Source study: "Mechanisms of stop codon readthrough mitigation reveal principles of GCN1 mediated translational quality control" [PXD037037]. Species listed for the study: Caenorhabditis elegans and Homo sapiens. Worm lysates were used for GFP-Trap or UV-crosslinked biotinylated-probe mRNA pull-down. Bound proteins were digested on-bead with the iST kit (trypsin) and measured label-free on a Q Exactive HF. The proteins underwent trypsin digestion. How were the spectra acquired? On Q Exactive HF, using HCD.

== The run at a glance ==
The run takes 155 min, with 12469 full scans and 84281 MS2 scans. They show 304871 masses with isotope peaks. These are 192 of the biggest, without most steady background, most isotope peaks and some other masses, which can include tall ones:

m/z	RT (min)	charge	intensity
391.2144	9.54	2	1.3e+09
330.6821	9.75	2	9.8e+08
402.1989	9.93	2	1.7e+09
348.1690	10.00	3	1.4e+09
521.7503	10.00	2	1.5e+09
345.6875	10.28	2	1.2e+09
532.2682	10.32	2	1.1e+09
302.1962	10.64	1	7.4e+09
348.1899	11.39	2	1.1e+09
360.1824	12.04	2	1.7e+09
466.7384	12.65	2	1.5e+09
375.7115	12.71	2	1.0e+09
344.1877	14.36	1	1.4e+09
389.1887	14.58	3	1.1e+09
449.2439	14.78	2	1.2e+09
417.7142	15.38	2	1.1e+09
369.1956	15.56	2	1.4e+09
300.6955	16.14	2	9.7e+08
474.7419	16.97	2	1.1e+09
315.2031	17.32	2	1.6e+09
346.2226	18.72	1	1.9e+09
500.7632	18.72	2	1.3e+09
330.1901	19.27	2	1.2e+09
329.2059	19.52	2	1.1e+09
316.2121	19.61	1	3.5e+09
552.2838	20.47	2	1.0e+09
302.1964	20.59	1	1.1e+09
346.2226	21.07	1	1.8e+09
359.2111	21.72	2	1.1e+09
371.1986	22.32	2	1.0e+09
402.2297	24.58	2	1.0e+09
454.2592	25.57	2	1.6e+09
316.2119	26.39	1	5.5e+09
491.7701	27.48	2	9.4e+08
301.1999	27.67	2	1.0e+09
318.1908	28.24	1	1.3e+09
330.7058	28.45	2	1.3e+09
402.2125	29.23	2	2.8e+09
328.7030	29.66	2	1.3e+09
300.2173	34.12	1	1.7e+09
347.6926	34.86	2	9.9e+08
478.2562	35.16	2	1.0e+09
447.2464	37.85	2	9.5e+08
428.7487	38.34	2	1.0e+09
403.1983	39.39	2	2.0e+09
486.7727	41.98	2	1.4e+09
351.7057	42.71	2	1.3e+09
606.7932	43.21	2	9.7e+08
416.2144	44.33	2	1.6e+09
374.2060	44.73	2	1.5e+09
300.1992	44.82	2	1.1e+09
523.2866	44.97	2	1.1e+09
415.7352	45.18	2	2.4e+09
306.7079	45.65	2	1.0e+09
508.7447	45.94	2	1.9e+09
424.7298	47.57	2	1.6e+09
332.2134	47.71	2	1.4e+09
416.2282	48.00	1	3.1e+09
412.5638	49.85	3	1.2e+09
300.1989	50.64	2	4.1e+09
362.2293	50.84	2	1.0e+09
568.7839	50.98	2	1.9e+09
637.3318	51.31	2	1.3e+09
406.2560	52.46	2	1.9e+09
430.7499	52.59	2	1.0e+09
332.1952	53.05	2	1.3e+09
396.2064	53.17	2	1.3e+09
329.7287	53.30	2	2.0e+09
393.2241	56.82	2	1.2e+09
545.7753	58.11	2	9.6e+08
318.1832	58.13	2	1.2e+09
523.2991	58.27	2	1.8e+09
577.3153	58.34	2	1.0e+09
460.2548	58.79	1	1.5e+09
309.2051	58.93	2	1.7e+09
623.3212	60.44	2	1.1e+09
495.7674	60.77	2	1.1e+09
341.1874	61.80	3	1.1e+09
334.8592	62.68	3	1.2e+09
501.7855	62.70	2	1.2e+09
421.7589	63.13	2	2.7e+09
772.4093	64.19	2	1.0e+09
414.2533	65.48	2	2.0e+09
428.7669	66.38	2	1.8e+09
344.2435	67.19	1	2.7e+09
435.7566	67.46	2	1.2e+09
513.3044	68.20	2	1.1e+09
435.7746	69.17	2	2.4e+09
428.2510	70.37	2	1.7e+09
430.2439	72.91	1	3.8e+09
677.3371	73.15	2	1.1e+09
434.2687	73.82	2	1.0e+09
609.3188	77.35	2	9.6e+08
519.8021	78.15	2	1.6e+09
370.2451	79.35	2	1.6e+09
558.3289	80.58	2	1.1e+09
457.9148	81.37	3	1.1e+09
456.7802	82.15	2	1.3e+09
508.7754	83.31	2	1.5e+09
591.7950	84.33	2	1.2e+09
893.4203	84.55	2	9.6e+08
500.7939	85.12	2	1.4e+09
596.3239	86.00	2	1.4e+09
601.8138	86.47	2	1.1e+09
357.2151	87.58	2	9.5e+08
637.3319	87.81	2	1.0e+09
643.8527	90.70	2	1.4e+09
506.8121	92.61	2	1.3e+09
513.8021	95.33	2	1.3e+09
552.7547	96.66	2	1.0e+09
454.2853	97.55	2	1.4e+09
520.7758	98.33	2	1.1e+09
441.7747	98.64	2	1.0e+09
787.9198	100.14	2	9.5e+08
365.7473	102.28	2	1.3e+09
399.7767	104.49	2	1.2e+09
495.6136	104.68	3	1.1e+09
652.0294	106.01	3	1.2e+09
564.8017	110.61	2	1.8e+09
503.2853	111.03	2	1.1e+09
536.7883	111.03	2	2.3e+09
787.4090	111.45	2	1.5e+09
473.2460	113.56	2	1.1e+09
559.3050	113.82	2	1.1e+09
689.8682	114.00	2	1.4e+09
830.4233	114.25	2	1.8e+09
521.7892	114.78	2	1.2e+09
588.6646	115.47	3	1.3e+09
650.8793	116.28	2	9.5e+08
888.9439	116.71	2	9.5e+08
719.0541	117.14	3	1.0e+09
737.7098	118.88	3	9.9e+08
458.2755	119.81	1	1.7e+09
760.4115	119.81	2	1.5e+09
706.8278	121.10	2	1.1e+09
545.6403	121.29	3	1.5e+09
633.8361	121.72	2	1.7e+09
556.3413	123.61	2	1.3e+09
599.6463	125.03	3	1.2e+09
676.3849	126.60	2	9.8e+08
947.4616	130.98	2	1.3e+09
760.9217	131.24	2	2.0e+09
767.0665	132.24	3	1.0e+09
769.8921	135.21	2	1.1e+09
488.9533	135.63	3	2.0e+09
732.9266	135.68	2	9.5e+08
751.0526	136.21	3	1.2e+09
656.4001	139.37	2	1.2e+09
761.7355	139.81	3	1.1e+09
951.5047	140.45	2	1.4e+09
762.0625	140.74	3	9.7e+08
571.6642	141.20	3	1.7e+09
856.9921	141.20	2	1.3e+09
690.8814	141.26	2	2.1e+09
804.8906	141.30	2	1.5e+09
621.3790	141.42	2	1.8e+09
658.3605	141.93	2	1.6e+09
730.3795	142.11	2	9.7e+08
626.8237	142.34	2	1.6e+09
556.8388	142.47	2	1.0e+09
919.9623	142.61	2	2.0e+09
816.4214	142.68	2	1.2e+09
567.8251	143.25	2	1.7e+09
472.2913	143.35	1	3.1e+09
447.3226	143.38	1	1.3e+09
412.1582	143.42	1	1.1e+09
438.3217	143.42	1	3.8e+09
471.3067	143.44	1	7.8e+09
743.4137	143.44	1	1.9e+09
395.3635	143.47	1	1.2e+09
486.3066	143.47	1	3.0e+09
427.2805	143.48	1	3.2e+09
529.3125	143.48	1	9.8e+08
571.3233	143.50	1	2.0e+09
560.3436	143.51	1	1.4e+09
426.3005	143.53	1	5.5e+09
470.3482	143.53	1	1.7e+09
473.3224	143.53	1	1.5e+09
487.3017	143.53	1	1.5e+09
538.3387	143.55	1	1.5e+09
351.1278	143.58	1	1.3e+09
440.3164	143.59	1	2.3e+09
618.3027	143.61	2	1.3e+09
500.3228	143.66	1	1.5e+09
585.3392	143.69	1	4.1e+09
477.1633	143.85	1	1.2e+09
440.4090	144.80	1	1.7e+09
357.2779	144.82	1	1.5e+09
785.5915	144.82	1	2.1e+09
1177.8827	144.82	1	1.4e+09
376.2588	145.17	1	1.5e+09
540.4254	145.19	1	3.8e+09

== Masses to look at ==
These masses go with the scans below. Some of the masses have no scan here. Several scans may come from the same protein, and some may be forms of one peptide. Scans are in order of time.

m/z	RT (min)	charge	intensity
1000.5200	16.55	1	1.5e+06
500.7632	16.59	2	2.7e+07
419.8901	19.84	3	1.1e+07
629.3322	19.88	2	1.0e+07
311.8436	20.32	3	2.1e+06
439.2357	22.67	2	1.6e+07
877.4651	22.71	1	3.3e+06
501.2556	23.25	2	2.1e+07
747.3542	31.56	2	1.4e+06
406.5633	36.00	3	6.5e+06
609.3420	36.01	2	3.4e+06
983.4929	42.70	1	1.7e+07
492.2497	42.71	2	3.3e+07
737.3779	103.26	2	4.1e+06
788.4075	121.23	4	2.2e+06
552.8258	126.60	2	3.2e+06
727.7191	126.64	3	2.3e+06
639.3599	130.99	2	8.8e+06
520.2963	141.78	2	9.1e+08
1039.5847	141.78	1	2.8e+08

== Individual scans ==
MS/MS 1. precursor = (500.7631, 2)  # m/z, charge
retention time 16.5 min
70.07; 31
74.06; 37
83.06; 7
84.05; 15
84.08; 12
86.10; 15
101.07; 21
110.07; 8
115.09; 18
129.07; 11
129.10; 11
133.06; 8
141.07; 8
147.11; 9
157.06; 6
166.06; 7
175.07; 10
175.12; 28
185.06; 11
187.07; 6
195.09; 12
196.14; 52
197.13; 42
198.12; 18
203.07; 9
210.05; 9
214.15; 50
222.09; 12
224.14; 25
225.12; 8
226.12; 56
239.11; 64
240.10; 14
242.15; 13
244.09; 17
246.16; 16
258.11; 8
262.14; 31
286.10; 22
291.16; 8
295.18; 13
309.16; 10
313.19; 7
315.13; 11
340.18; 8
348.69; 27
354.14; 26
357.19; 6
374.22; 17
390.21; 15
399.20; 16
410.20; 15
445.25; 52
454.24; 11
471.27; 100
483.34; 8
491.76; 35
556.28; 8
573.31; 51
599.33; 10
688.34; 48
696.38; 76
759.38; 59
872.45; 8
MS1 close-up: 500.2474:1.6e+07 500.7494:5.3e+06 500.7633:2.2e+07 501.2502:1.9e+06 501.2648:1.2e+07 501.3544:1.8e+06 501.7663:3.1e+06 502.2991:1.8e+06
Ions assigned: y1 = 175.12, y2 = 246.16, y3 = 374.22, y4 = 445.25, y5 = 573.31, y6 = 688.34, y7 = 759.38, y8 = 872.45, b2 = 242.15, b3 = 313.19, y3-NH3 = 357.19, y5-NH3 = 556.28, b2-H2O = 224.14, b2-NH3 = 225.12, b3-H2O = 295.18, b4-H2O = 410.20, a1 = 101.07, a2 = 214.15, precursor-H2O²⁺ = 491.76, int(ADQ) = 315.13, imm(Q-NH3) = 84.05, imm(L/I) = 86.10
Possible peptides: {"QLADQAQAR": 0.99}
Source protein: Large ribosomal subunit protein eL19 (rpl-19, O02639)

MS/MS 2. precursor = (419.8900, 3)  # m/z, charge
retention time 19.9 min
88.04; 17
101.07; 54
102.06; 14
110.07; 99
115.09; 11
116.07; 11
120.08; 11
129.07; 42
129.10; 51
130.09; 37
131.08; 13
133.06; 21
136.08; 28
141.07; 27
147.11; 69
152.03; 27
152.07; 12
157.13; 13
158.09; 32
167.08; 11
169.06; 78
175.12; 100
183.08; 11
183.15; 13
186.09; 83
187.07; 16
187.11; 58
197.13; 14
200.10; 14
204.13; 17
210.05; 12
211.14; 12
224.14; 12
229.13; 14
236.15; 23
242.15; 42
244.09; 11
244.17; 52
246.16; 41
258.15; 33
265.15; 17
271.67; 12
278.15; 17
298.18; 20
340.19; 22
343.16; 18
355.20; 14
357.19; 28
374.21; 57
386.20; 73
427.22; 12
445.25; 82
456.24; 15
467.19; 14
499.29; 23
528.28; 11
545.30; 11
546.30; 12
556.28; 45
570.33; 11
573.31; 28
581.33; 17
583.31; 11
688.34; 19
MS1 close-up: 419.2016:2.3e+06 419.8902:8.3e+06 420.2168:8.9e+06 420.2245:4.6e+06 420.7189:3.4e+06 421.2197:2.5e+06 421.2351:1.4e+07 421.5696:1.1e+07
Relative to scan 1, this peptide measures about 257.14 Da heavier. Shared peaks include that scan's y1, y2, y3, y4, y5 and y6. Moved by the same mass: that scan's b2 to 499.29 (b4 here), b3 to 570.33 (b5 here).
Ions assigned: y1 = 175.12, y2 = 246.16, y3 = 374.21, y4 = 445.25, y5 = 573.31, y6 = 688.34, b2 = 258.15, b3 = 386.20, b4 = 499.29, b5 = 570.33, y1-NH3 = 158.09, y2-NH3 = 229.13, y3-NH3 = 357.19, y5-NH3 = 556.28, imm(D) = 88.04, imm(Q) = 101.07
Possible peptides: {"AK(cm)QLADQAQAR": 0.75, "something else": 0.25}
Source protein: Large ribosomal subunit protein eL19 (rpl-19, O02639), if the peptide is right

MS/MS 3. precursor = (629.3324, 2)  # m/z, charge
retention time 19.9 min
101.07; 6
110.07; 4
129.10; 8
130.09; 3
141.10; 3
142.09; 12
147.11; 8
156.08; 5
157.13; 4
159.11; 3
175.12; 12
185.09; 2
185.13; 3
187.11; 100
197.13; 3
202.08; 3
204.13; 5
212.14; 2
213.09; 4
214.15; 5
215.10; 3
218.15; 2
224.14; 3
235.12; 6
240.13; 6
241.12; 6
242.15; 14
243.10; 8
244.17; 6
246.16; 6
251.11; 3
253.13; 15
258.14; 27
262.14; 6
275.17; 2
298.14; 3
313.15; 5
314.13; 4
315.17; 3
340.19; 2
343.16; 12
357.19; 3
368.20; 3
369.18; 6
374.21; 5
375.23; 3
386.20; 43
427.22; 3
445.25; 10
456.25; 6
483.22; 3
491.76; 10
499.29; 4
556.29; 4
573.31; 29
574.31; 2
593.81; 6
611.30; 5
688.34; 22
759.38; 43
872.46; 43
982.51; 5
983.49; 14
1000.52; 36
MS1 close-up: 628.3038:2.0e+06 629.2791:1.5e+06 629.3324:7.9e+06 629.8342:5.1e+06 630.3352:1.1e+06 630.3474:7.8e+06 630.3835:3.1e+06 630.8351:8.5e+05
Relative to scan 1, the neutral mass is about 257.14 Da heavier. Shared peaks include scan 1's y1, y2, y3, y4, y5, y6, y7 and y8. Moved by the same mass: that scan's b2 to 499.29 (b4 here).
Ions assigned: y1 = 175.12, y2 = 246.16, y3 = 374.21, y4 = 445.25, y5 = 573.31, y6 = 688.34, y7 = 759.38, y8 = 872.46, y9 = 1000.52, y10²⁺ = 593.81, b2 = 258.14, b3 = 386.20, b4 = 499.29, y3-NH3 = 357.19, y5-NH3 = 556.29, y9-H2O = 982.51, y9-NH3 = 983.49, y9-H2O²⁺ = 491.76, b2-H2O = 240.13, b2-NH3 = 241.12, b3-H2O = 368.20, b3-NH3 = 369.18, int(LA-CO) = 157.13, int(LA) = 185.13, int(QL-CO) = 214.15, int(QL) = 242.15, int(K(cm)Q) = 315.17, imm(Q) = 101.07
Possible peptides: {"AK(cm)QLADQAQAR": 0.75, "something else": 0.25}
Source protein: Large ribosomal subunit protein eL19 (rpl-19, O02639), if the peptide is right

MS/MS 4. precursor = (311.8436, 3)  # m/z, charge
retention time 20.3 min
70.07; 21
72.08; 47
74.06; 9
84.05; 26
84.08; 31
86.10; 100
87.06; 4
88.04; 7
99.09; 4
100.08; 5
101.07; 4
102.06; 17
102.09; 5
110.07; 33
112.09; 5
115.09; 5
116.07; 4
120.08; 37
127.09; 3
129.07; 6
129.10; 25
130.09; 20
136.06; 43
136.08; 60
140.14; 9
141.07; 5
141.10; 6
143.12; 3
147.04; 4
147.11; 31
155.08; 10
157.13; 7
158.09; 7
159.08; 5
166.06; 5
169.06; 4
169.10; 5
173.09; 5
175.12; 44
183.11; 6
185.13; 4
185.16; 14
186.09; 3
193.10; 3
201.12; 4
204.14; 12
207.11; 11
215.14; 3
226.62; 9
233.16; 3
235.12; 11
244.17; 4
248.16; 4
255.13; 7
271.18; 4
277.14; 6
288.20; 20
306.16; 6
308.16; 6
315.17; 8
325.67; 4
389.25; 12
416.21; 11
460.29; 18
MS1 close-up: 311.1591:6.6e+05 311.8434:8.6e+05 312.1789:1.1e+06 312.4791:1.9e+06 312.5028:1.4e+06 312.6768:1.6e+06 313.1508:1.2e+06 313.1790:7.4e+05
Ions assigned: y1 = 147.11, y1²⁺ = 74.06, y2 = 204.14, y4 = 416.21, y5²⁺ = 277.14, y6²⁺ = 325.67, y1-H2O = 129.10, y1-NH3 = 130.09, a2 = 185.16, int(APH) = 306.16, imm(P) = 70.07, imm(V) = 72.08, imm(K-NH3) = 84.08, imm(L/I) = 86.10, imm(D) = 88.04, imm(H) = 110.07
Possible peptides: {"VIAPHPDGK": 0.75, "TGIWSTIR": 0.05, "something else": 0.20}
More than one peptide fits the precursor and some of the fragments.
Source protein: Tudor domain-containing protein (smr-1, Q95Y51), if the peptide is right

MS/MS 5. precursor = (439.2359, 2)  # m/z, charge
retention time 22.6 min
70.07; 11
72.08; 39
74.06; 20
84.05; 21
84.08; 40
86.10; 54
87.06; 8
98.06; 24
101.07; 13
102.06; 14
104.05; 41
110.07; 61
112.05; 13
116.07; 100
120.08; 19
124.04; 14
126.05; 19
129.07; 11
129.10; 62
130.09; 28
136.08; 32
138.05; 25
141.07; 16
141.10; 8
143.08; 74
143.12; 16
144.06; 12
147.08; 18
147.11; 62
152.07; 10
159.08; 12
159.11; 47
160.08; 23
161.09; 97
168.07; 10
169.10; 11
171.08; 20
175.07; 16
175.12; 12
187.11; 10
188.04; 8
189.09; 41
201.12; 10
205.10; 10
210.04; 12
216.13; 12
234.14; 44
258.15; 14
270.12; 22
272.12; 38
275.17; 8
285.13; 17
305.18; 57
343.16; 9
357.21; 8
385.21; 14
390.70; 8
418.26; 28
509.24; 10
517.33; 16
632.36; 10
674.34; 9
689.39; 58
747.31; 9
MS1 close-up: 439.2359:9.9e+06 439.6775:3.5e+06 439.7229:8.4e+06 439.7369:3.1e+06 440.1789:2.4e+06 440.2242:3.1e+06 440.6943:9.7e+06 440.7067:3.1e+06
Ions assigned: y1 = 147.11, y2 = 234.14, y3 = 305.18, y4 = 418.26, y5 = 517.33, y6 = 632.36, y7 = 689.39, b2 = 189.09, y1-H2O = 129.10, y1-NH3 = 130.09, y2-H2O = 216.13, y4-NH3²⁺ = 201.12, b2-H2O = 171.08, a2 = 161.09, int(GDV) = 272.12, int(GDVI) = 385.21, imm(V) = 72.08, imm(T) = 74.06, imm(K-NH3) = 84.08, imm(L/I) = 86.10
Possible peptides: {"STGDVIASK": 0.99}
Source protein: PDZ domain-containing protein (CELE_F26F4.2, Q19823)

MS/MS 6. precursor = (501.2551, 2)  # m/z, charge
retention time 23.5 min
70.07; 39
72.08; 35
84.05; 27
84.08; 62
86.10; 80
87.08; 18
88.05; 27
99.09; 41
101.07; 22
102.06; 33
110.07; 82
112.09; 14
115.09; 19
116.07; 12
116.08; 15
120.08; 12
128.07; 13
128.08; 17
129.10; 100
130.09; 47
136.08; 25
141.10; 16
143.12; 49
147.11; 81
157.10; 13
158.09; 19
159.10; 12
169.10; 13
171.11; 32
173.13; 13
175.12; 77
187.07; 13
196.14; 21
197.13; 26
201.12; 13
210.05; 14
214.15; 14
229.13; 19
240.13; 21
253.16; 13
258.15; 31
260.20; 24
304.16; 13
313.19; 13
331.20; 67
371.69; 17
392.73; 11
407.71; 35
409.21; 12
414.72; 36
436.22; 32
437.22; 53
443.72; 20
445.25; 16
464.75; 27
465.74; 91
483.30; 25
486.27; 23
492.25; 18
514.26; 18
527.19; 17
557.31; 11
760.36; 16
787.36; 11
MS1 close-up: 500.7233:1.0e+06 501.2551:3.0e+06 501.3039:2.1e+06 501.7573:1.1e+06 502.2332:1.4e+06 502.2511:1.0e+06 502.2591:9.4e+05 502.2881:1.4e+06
Against scan 1, the neutral mass is about 0.98 Da heavier. Recurring here: that scan's b3, y1 and y4. Moved by the same mass: that scan's y7 to 760.36.
Ions assigned: y1 = 175.12, y4 = 445.25, y7 = 760.36, y8²⁺ = 437.22, b3 = 313.19, y1-NH3 = 158.09, y2-NH3 = 229.13, a1 = 101.07, a2 = 214.15, precursor-H2O²⁺ = 492.25, imm(Q-NH3) = 84.05, imm(L/I) = 86.10, imm(R-NH3) = 112.09
Possible peptides: {"QLADQ(deam)AQAR": 0.55, "something else": 0.45}
Source protein: Large ribosomal subunit protein eL19 (rpl-19, O02639), if the peptide is right

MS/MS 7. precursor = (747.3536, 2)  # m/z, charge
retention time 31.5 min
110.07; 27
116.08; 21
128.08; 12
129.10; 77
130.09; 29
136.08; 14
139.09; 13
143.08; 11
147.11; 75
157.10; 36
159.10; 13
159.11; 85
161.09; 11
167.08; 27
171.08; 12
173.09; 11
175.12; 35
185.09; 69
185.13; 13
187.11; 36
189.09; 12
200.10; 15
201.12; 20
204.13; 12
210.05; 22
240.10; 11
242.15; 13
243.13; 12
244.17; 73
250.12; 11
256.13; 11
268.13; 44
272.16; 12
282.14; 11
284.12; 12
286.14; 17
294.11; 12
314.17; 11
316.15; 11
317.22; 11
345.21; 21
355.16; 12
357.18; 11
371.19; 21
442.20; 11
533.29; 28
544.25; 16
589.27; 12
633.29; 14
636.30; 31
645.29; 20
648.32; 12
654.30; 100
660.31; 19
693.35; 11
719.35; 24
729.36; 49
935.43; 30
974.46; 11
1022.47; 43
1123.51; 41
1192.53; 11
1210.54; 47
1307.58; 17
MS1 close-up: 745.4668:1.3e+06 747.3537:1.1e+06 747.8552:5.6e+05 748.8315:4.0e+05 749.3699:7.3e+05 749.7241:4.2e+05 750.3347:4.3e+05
Ions assigned: y1 = 147.11, y2 = 244.17, y3 = 345.21, y5 = 533.29, y6 = 648.32, y7 = 719.35, y9 = 935.43, y10 = 1022.47, y11 = 1123.51, y12 = 1210.54, y13 = 1307.58, y13²⁺ = 654.30, b2 = 187.11, b4 = 371.19, y1-H2O = 129.10, y1-NH3 = 130.09, y12-H2O = 1192.53, y13-H2O²⁺ = 645.29, a2 = 159.11, int(PS-CO) = 157.10, int(ST-CO) = 161.09, int(PS-H2O) = 167.08, int(ST-H2O) = 171.08, int(PS) = 185.09, int(ST) = 189.09, int(PST-H2O) = 268.13, int(PST) = 286.14
Possible peptides: {"SVPSTSSEADSTTPK": 0.99}
Source protein: Histone H1 (CELE_ZK484.3, O44895)

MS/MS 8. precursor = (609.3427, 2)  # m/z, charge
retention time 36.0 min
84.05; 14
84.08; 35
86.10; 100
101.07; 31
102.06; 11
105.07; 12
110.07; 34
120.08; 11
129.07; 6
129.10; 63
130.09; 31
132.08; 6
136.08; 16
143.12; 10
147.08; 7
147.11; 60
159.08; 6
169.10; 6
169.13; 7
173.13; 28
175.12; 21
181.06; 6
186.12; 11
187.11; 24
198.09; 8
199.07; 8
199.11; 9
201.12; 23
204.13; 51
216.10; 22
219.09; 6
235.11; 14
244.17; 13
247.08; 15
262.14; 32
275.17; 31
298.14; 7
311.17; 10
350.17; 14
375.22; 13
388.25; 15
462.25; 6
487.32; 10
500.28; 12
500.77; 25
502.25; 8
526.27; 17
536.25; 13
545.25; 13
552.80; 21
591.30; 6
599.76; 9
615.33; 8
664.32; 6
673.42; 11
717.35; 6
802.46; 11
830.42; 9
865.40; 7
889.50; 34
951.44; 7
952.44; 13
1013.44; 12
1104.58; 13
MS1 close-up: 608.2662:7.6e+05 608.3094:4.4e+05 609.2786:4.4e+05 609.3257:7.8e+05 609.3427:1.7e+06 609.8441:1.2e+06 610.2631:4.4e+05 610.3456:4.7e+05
Ions assigned: y1 = 147.11, y2 = 204.13, y3 = 275.17, y4 = 388.25, y5 = 487.32, y5²⁺ = 244.17, y6 = 673.42, y7 = 802.46, y8 = 889.50, y10 = 1104.58, y10²⁺ = 552.80, b2 = 201.12, b7 = 830.42, y1-H2O = 129.10, y1-NH3 = 130.09, y2-H2O = 186.12, y2-NH3 = 187.11, y9-H2O²⁺ = 500.28, y9-NH3²⁺ = 500.77, b3-H2O = 311.17, a2 = 173.13, int(AG) = 129.07, int(SQ-H2O) = 198.09, int(SQ) = 216.10, int(SEK(cm)V) = 502.25, imm(E-H2O) = 84.05, imm(K-NH3) = 84.08, imm(L/I) = 86.10, imm(Q) = 101.07, imm(E) = 102.06
Possible peptides: {"ISQSEK(cm)VIAGK": 0.75, "something else": 0.25}
Source protein: Large ribosomal subunit protein eL19 (rpl-19, O02639), if the peptide is right

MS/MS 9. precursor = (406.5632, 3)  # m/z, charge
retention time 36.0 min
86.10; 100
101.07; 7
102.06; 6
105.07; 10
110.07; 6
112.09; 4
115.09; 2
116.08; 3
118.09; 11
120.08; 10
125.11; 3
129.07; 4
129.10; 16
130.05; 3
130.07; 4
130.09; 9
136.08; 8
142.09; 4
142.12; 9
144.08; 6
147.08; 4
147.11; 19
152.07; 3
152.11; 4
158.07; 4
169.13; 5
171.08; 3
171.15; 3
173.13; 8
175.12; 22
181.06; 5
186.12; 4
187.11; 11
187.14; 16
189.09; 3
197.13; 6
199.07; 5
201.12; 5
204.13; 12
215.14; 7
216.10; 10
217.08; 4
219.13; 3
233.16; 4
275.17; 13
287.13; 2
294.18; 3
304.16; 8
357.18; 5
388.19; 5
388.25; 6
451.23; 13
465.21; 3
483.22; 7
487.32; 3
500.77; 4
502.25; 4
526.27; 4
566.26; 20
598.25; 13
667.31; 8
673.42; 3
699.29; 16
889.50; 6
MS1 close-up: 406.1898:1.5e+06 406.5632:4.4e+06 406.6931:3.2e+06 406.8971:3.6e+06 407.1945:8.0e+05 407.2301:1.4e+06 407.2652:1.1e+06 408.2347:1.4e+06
Ions assigned: y1 = 147.11, y2 = 204.13, y3 = 275.17, y4 = 388.25, y5 = 487.32, y6 = 673.42, y8 = 889.50, b2 = 201.12, y1-H2O = 129.10, y1-NH3 = 130.09, y2-H2O = 186.12, y2-NH3 = 187.11, y9-NH3²⁺ = 500.77, b6-H2O²⁺ = 357.18, a2 = 173.13, int(SEK(cm)V) = 502.25, imm(L/I) = 86.10, imm(Q) = 101.07, imm(E) = 102.06
Possible peptides: {"ISQSEK(cm)VIAGK": 0.75, "something else": 0.25}
Source protein: Large ribosomal subunit protein eL19 (rpl-19, O02639), if the peptide is right

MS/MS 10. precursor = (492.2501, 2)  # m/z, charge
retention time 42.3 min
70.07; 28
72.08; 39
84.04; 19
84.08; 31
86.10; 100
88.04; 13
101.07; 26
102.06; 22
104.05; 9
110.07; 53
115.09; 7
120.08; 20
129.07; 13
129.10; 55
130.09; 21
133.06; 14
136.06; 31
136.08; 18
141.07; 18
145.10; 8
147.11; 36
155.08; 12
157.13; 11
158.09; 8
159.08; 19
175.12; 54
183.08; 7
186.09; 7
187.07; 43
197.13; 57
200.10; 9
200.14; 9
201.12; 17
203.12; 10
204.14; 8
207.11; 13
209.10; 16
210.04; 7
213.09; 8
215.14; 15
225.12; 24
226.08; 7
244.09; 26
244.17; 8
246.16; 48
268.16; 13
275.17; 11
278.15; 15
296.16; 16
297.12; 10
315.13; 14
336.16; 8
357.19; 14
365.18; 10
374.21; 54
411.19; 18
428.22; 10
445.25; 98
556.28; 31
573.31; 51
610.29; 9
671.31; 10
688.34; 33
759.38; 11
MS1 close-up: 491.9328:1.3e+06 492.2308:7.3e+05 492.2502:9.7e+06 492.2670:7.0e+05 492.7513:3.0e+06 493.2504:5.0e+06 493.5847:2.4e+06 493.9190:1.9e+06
Relative to scan 1, the neutral mass is about 17.03 Da lighter. Recurring here: scan 1's y1, y2, y3, y4, y5, y6 and y7. Moved by the same mass: scan 1's b2 to 225.12, b3 to 296.16.
Ions assigned: y1 = 175.12, y2 = 246.16, y3 = 374.21, y4 = 445.25, y5 = 573.31, y6 = 688.34, y7 = 759.38, b2 = 225.12, b3 = 296.16, b4 = 411.19, b6 = 610.29, y1-NH3 = 158.09, y3-NH3 = 357.19, y4-NH3 = 428.22, y5-NH3 = 556.28, y6-NH3 = 671.31, y6-NH3²⁺ = 336.16, b2-H2O = 207.11, b3-H2O = 278.15, a1 = 84.04, a2 = 197.13, a3 = 268.16, int(AD-CO) = 159.08, int(AD) = 187.07, int(QA) = 200.10, int(DQ) = 244.09, int(ADQ) = 315.13, imm(L/I) = 86.10, imm(D) = 88.04, imm(Q) = 101.07
Possible peptides: {"(pyro)-QLADQAQAR": 0.99}
Source protein: Large ribosomal subunit protein eL19 (rpl-19, O02639)

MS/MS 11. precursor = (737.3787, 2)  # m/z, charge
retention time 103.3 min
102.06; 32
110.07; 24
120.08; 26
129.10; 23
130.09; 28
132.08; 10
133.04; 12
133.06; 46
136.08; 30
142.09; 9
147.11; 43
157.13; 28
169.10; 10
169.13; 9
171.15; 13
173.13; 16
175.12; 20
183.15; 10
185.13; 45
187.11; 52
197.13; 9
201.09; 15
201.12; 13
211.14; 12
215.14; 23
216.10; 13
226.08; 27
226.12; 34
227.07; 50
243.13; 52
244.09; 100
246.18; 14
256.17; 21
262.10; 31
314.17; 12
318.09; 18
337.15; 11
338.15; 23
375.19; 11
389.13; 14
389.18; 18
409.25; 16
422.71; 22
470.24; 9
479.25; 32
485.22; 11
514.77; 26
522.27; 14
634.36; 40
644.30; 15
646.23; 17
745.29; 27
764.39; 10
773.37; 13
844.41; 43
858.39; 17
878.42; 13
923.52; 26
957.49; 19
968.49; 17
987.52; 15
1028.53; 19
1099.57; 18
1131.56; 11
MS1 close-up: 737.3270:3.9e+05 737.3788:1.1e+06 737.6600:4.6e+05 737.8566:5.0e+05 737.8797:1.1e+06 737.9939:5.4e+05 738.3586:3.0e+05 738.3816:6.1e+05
Ions assigned: y1 = 133.06, y2 = 262.10, y3 = 375.19, b2 = 201.12, b6 = 773.37, b7 = 844.41, b7²⁺ = 422.71, b8 = 957.49, b8²⁺ = 479.25, b9 = 1028.53, b9²⁺ = 514.77, b10 = 1099.57, y2-H2O = 244.09, b8-H2O²⁺ = 470.24, a2 = 173.13, int(ALA) = 256.17, int(EAL) = 314.17, imm(E) = 102.06
Possible peptides: {"TVK(cm)EQEALAALEN": 0.70, "something else": 0.30}
Source protein: Probable ATP synthase subunit g 2, mitochondrial (asg-2, Q18803), if the peptide is right

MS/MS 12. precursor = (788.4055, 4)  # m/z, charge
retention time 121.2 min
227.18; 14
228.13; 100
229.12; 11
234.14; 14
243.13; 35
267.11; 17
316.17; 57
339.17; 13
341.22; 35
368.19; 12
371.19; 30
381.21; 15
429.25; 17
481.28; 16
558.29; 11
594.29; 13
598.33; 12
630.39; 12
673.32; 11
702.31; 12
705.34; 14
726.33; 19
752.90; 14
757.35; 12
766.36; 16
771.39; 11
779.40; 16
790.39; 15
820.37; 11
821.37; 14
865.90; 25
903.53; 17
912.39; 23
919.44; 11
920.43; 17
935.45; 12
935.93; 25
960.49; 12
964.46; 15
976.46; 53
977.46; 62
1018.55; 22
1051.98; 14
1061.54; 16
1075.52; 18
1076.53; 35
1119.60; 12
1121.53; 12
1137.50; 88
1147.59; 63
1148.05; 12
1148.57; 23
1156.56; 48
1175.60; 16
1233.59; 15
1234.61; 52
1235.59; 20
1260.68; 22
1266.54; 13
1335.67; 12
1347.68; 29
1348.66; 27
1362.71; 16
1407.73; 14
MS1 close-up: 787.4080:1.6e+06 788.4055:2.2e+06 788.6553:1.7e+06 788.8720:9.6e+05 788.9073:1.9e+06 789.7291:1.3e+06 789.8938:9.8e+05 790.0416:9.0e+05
Ions assigned: y2 = 234.14, y3 = 381.21, y6 = 726.33, y8 = 912.39, y10 = 1137.50, y11 = 1266.54, y12²⁺ = 702.31, y15²⁺ = 865.90, y21²⁺ = 1156.56, b2 = 243.13, b3 = 371.19, b5 = 598.33, y21-NH3²⁺ = 1148.05
Possible peptides: {"IEQLNLKPISNGIVVEHEPQADSEEFSK": 0.90}
Source protein: Uso1_p115_head domain-containing protein (uso-1, G5EGG0)
Apparently also in the isolation window: NILSAVGVDADAETAK (2+), giving b2 = 228.13, b3 = 341.22, y8 = 820.37, y9 = 919.44, y10 = 976.46, y13 = 1233.59

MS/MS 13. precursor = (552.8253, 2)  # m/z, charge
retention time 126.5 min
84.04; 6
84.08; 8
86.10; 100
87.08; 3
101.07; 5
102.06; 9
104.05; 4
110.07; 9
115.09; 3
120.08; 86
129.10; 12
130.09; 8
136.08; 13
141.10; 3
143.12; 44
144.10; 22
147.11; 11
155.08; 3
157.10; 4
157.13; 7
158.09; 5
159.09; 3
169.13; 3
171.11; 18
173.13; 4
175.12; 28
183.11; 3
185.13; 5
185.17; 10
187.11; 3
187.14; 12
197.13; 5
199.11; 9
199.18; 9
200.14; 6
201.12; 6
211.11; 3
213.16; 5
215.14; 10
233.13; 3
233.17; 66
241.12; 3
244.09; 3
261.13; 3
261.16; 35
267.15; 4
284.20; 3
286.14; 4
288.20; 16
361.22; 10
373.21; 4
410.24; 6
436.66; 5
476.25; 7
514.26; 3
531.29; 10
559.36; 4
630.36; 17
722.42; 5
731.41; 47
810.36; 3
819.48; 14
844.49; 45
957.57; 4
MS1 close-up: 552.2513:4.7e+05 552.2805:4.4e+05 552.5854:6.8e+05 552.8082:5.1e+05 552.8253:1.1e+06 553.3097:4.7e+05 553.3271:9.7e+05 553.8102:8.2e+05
Ions assigned: y1 = 175.12, y2 = 288.20, y4 = 531.29, y5 = 630.36, y6 = 731.41, y7 = 844.49, y8 = 957.57, b2 = 261.16, y1-NH3 = 158.09, y4-NH3 = 514.26, a2 = 233.17, int(TV-CO) = 173.13, int(TV-H2O) = 183.11, int(IT-CO) = 187.14, int(IT-H2O) = 197.13, int(TV) = 201.12, int(IT) = 215.14, int(NE) = 244.09, imm(E-H2O) = 84.04, imm(L/I) = 86.10, imm(E) = 102.06, imm(F) = 120.08
Possible peptides: {"FLITVNELR": 0.99}
Source protein: Domain of unknown function WSN domain-containing protein (CELE_Y116A8C.33, Q9U2S0)

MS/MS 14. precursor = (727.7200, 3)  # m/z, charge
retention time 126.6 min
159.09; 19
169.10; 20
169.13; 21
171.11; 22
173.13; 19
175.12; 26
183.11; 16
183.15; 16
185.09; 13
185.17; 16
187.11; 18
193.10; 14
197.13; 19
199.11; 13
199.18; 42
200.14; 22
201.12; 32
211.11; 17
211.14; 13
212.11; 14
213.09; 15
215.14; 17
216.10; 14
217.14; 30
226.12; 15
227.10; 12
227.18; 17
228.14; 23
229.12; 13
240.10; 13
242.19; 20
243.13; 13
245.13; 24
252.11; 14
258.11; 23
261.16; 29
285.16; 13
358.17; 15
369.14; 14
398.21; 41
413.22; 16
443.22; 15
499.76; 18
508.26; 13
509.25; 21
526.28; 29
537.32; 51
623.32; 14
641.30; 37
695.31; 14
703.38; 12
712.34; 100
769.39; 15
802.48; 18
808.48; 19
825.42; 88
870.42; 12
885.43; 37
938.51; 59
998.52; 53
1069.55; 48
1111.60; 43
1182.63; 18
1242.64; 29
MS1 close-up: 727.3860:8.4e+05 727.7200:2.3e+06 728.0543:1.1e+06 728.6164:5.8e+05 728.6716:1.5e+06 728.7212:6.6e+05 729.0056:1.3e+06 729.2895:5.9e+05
Ions assigned: y2 = 261.16, y3 = 398.21, y4 = 526.28, y5 = 641.30, y6 = 712.34, y7 = 825.42, y7²⁺ = 413.22, y8 = 938.51, y9 = 1069.55, y10 = 1182.63, b2 = 242.19, b7 = 885.43, b7²⁺ = 443.22, b8 = 998.52, b8²⁺ = 499.76, b9 = 1111.60, b10 = 1242.64, y4-H2O = 508.26, y4-NH3 = 509.25, y6-NH3 = 695.31, int(LL-CO) = 199.18, int(EL-CO) = 215.14, int(LM-CO) = 217.14, int(LL) = 227.18, int(QE-H2O) = 240.10, int(EL) = 243.13, int(LM) = 245.13, int(HN) = 252.11, int(QE) = 258.11
Possible peptides: {"LKQEQEELLMLLADQHNK selected as M+1": 0.99}
Source protein: Uso1_p115_head domain-containing protein (uso-1, G5EGG0)

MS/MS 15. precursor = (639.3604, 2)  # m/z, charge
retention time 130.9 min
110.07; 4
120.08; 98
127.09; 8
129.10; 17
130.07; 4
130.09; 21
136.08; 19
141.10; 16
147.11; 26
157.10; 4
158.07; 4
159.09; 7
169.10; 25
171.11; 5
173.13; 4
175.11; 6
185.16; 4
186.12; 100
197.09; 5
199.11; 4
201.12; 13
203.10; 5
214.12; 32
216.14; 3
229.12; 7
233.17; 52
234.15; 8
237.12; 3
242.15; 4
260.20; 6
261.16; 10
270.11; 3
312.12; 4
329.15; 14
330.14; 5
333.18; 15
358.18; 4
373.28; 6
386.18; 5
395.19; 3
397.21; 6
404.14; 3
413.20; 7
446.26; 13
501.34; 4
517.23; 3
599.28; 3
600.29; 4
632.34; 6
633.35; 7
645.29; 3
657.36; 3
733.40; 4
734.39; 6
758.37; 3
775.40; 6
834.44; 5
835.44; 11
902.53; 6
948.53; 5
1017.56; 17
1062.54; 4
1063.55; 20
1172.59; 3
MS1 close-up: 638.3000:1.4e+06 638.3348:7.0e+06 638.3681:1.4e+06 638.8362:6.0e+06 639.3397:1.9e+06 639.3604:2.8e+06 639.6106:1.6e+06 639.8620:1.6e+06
Ions assigned: y1 = 147.11, y2 = 260.20, y3 = 373.28, y4 = 501.34, y8 = 902.53, y9 = 1017.56, b2 = 261.16, y1-H2O = 129.10, y1-NH3 = 130.09, b3-H2O = 358.18, a2 = 233.17, int(DSNS) = 404.14, imm(F) = 120.08
Possible peptides: {"FLDSNSLQLLK": 0.99}
Source protein: Domain of unknown function WSN domain-containing protein (CELE_Y116A8C.33, Q9U2S0)
Apparently also in the isolation window: NVDITTWLGEK (2+), giving b2 = 214.12, b3 = 329.15, y3 = 333.18, y4 = 446.26, y5 = 632.34, y7 = 834.44, y9 = 1062.54

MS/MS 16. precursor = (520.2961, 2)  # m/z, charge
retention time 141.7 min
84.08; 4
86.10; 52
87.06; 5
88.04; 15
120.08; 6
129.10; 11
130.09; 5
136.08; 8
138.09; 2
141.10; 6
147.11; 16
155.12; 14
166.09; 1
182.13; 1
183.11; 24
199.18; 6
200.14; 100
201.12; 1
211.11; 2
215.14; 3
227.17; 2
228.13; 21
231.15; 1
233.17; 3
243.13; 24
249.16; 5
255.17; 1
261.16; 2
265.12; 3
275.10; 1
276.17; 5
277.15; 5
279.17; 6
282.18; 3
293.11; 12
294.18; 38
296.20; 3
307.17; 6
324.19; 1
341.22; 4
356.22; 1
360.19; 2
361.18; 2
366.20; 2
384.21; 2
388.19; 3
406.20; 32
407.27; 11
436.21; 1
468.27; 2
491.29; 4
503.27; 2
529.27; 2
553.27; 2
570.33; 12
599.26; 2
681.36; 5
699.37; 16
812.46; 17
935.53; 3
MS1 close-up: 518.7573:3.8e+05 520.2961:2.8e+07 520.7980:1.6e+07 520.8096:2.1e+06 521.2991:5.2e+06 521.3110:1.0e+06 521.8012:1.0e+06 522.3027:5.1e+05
Ions assigned: y1 = 147.11, y2 = 294.18, y3 = 407.27, y4 = 570.33, y5 = 699.37, y6 = 812.46, b2 = 228.13, b3 = 341.22, y1-H2O = 129.10, y1-NH3 = 130.09, y2-H2O = 276.17, y2-NH3 = 277.15, y5-H2O = 681.36, b2-NH3 = 211.11, b3-NH3 = 324.19, a1 = 87.06, a2 = 200.14, int(LI-CO) = 199.18, int(IE-CO) = 215.14, int(LI) = 227.17, int(IF-CO) = 233.17, int(IE) = 243.13, int(IF) = 261.16, int(EY-CO) = 265.12, int(EY-H2O) = 275.10, int(EY) = 293.11, int(LIE) = 356.22, int(IEY-H2O) = 388.19, int(IEY) = 406.20, int(EYIF) = 553.27, imm(K-NH3) = 84.08, imm(L/I) = 86.10, imm(F) = 120.08, imm(Y) = 136.08
Possible peptides: {"NLIEYIFK": 0.99}
Source protein: Large ribosomal subunit protein eL19 (rpl-19, O02639)

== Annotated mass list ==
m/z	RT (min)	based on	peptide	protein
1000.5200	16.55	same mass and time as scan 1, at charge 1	QLADQAQAR	rpl-19
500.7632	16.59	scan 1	QLADQAQAR	rpl-19
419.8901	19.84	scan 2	AK(cm)QLADQAQAR (uncertain)	rpl-19, if the peptide is right
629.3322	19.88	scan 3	AK(cm)QLADQAQAR (uncertain)	rpl-19, if the peptide is right
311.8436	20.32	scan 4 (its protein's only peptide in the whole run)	VIAPHPDGK (uncertain)	smr-1, if the peptide is right (rests on one peptide)
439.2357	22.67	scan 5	STGDVIASK	PDZ domain-containing protein (Q19823)
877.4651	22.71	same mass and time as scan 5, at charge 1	STGDVIASK	PDZ domain-containing protein (Q19823)
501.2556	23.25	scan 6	QLADQ(deam)AQAR (uncertain)	rpl-19, if the peptide is right
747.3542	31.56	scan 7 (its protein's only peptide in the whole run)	SVPSTSSEADSTTPK	Histone H1 (O44895) (rests on one peptide)
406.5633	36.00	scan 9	ISQSEK(cm)VIAGK (uncertain)	rpl-19, if the peptide is right
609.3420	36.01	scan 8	ISQSEK(cm)VIAGK (uncertain)	rpl-19, if the peptide is right
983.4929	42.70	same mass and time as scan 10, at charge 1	(pyro)-QLADQAQAR	rpl-19
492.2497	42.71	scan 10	(pyro)-QLADQAQAR	rpl-19
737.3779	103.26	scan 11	TVK(cm)EQEALAALEN (uncertain)	asg-2, if the peptide is right
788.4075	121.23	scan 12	IEQLNLKPISNGIVVEHEPQADSEEFSK	uso-1
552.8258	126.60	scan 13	FLITVNELR	Domain of unknown function WSN domain-containing protein (Q9U2S0)
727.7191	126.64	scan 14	LKQEQEELLMLLADQHNK selected as M+1	uso-1
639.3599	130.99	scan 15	FLDSNSLQLLK	Domain of unknown function WSN domain-containing protein (Q9U2S0)
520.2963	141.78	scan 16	NLIEYIFK	rpl-19
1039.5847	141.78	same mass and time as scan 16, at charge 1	NLIEYIFK	rpl-19

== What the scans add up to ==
- Scans 1, 10 and 16: 2 peptides of Large ribosomal subunit protein eL19 (rpl-19, O02639). These scans cover residues 137-144 and 154-162 of its 198 residues. Scans 2, 3, 6, 8 and 9 may belong here too.
- Scans 12 and 14: 2 peptides of Uso1_p115_head domain-containing protein (uso-1, G5EGG0). These scans cover residues 875-920 of its 941 residues.
- Scans 13 and 15: 2 peptides of Domain of unknown function WSN domain-containing protein (CELE_Y116A8C.33, Q9U2S0). These scans cover residues 419-429 and 451-459 of its 712 residues.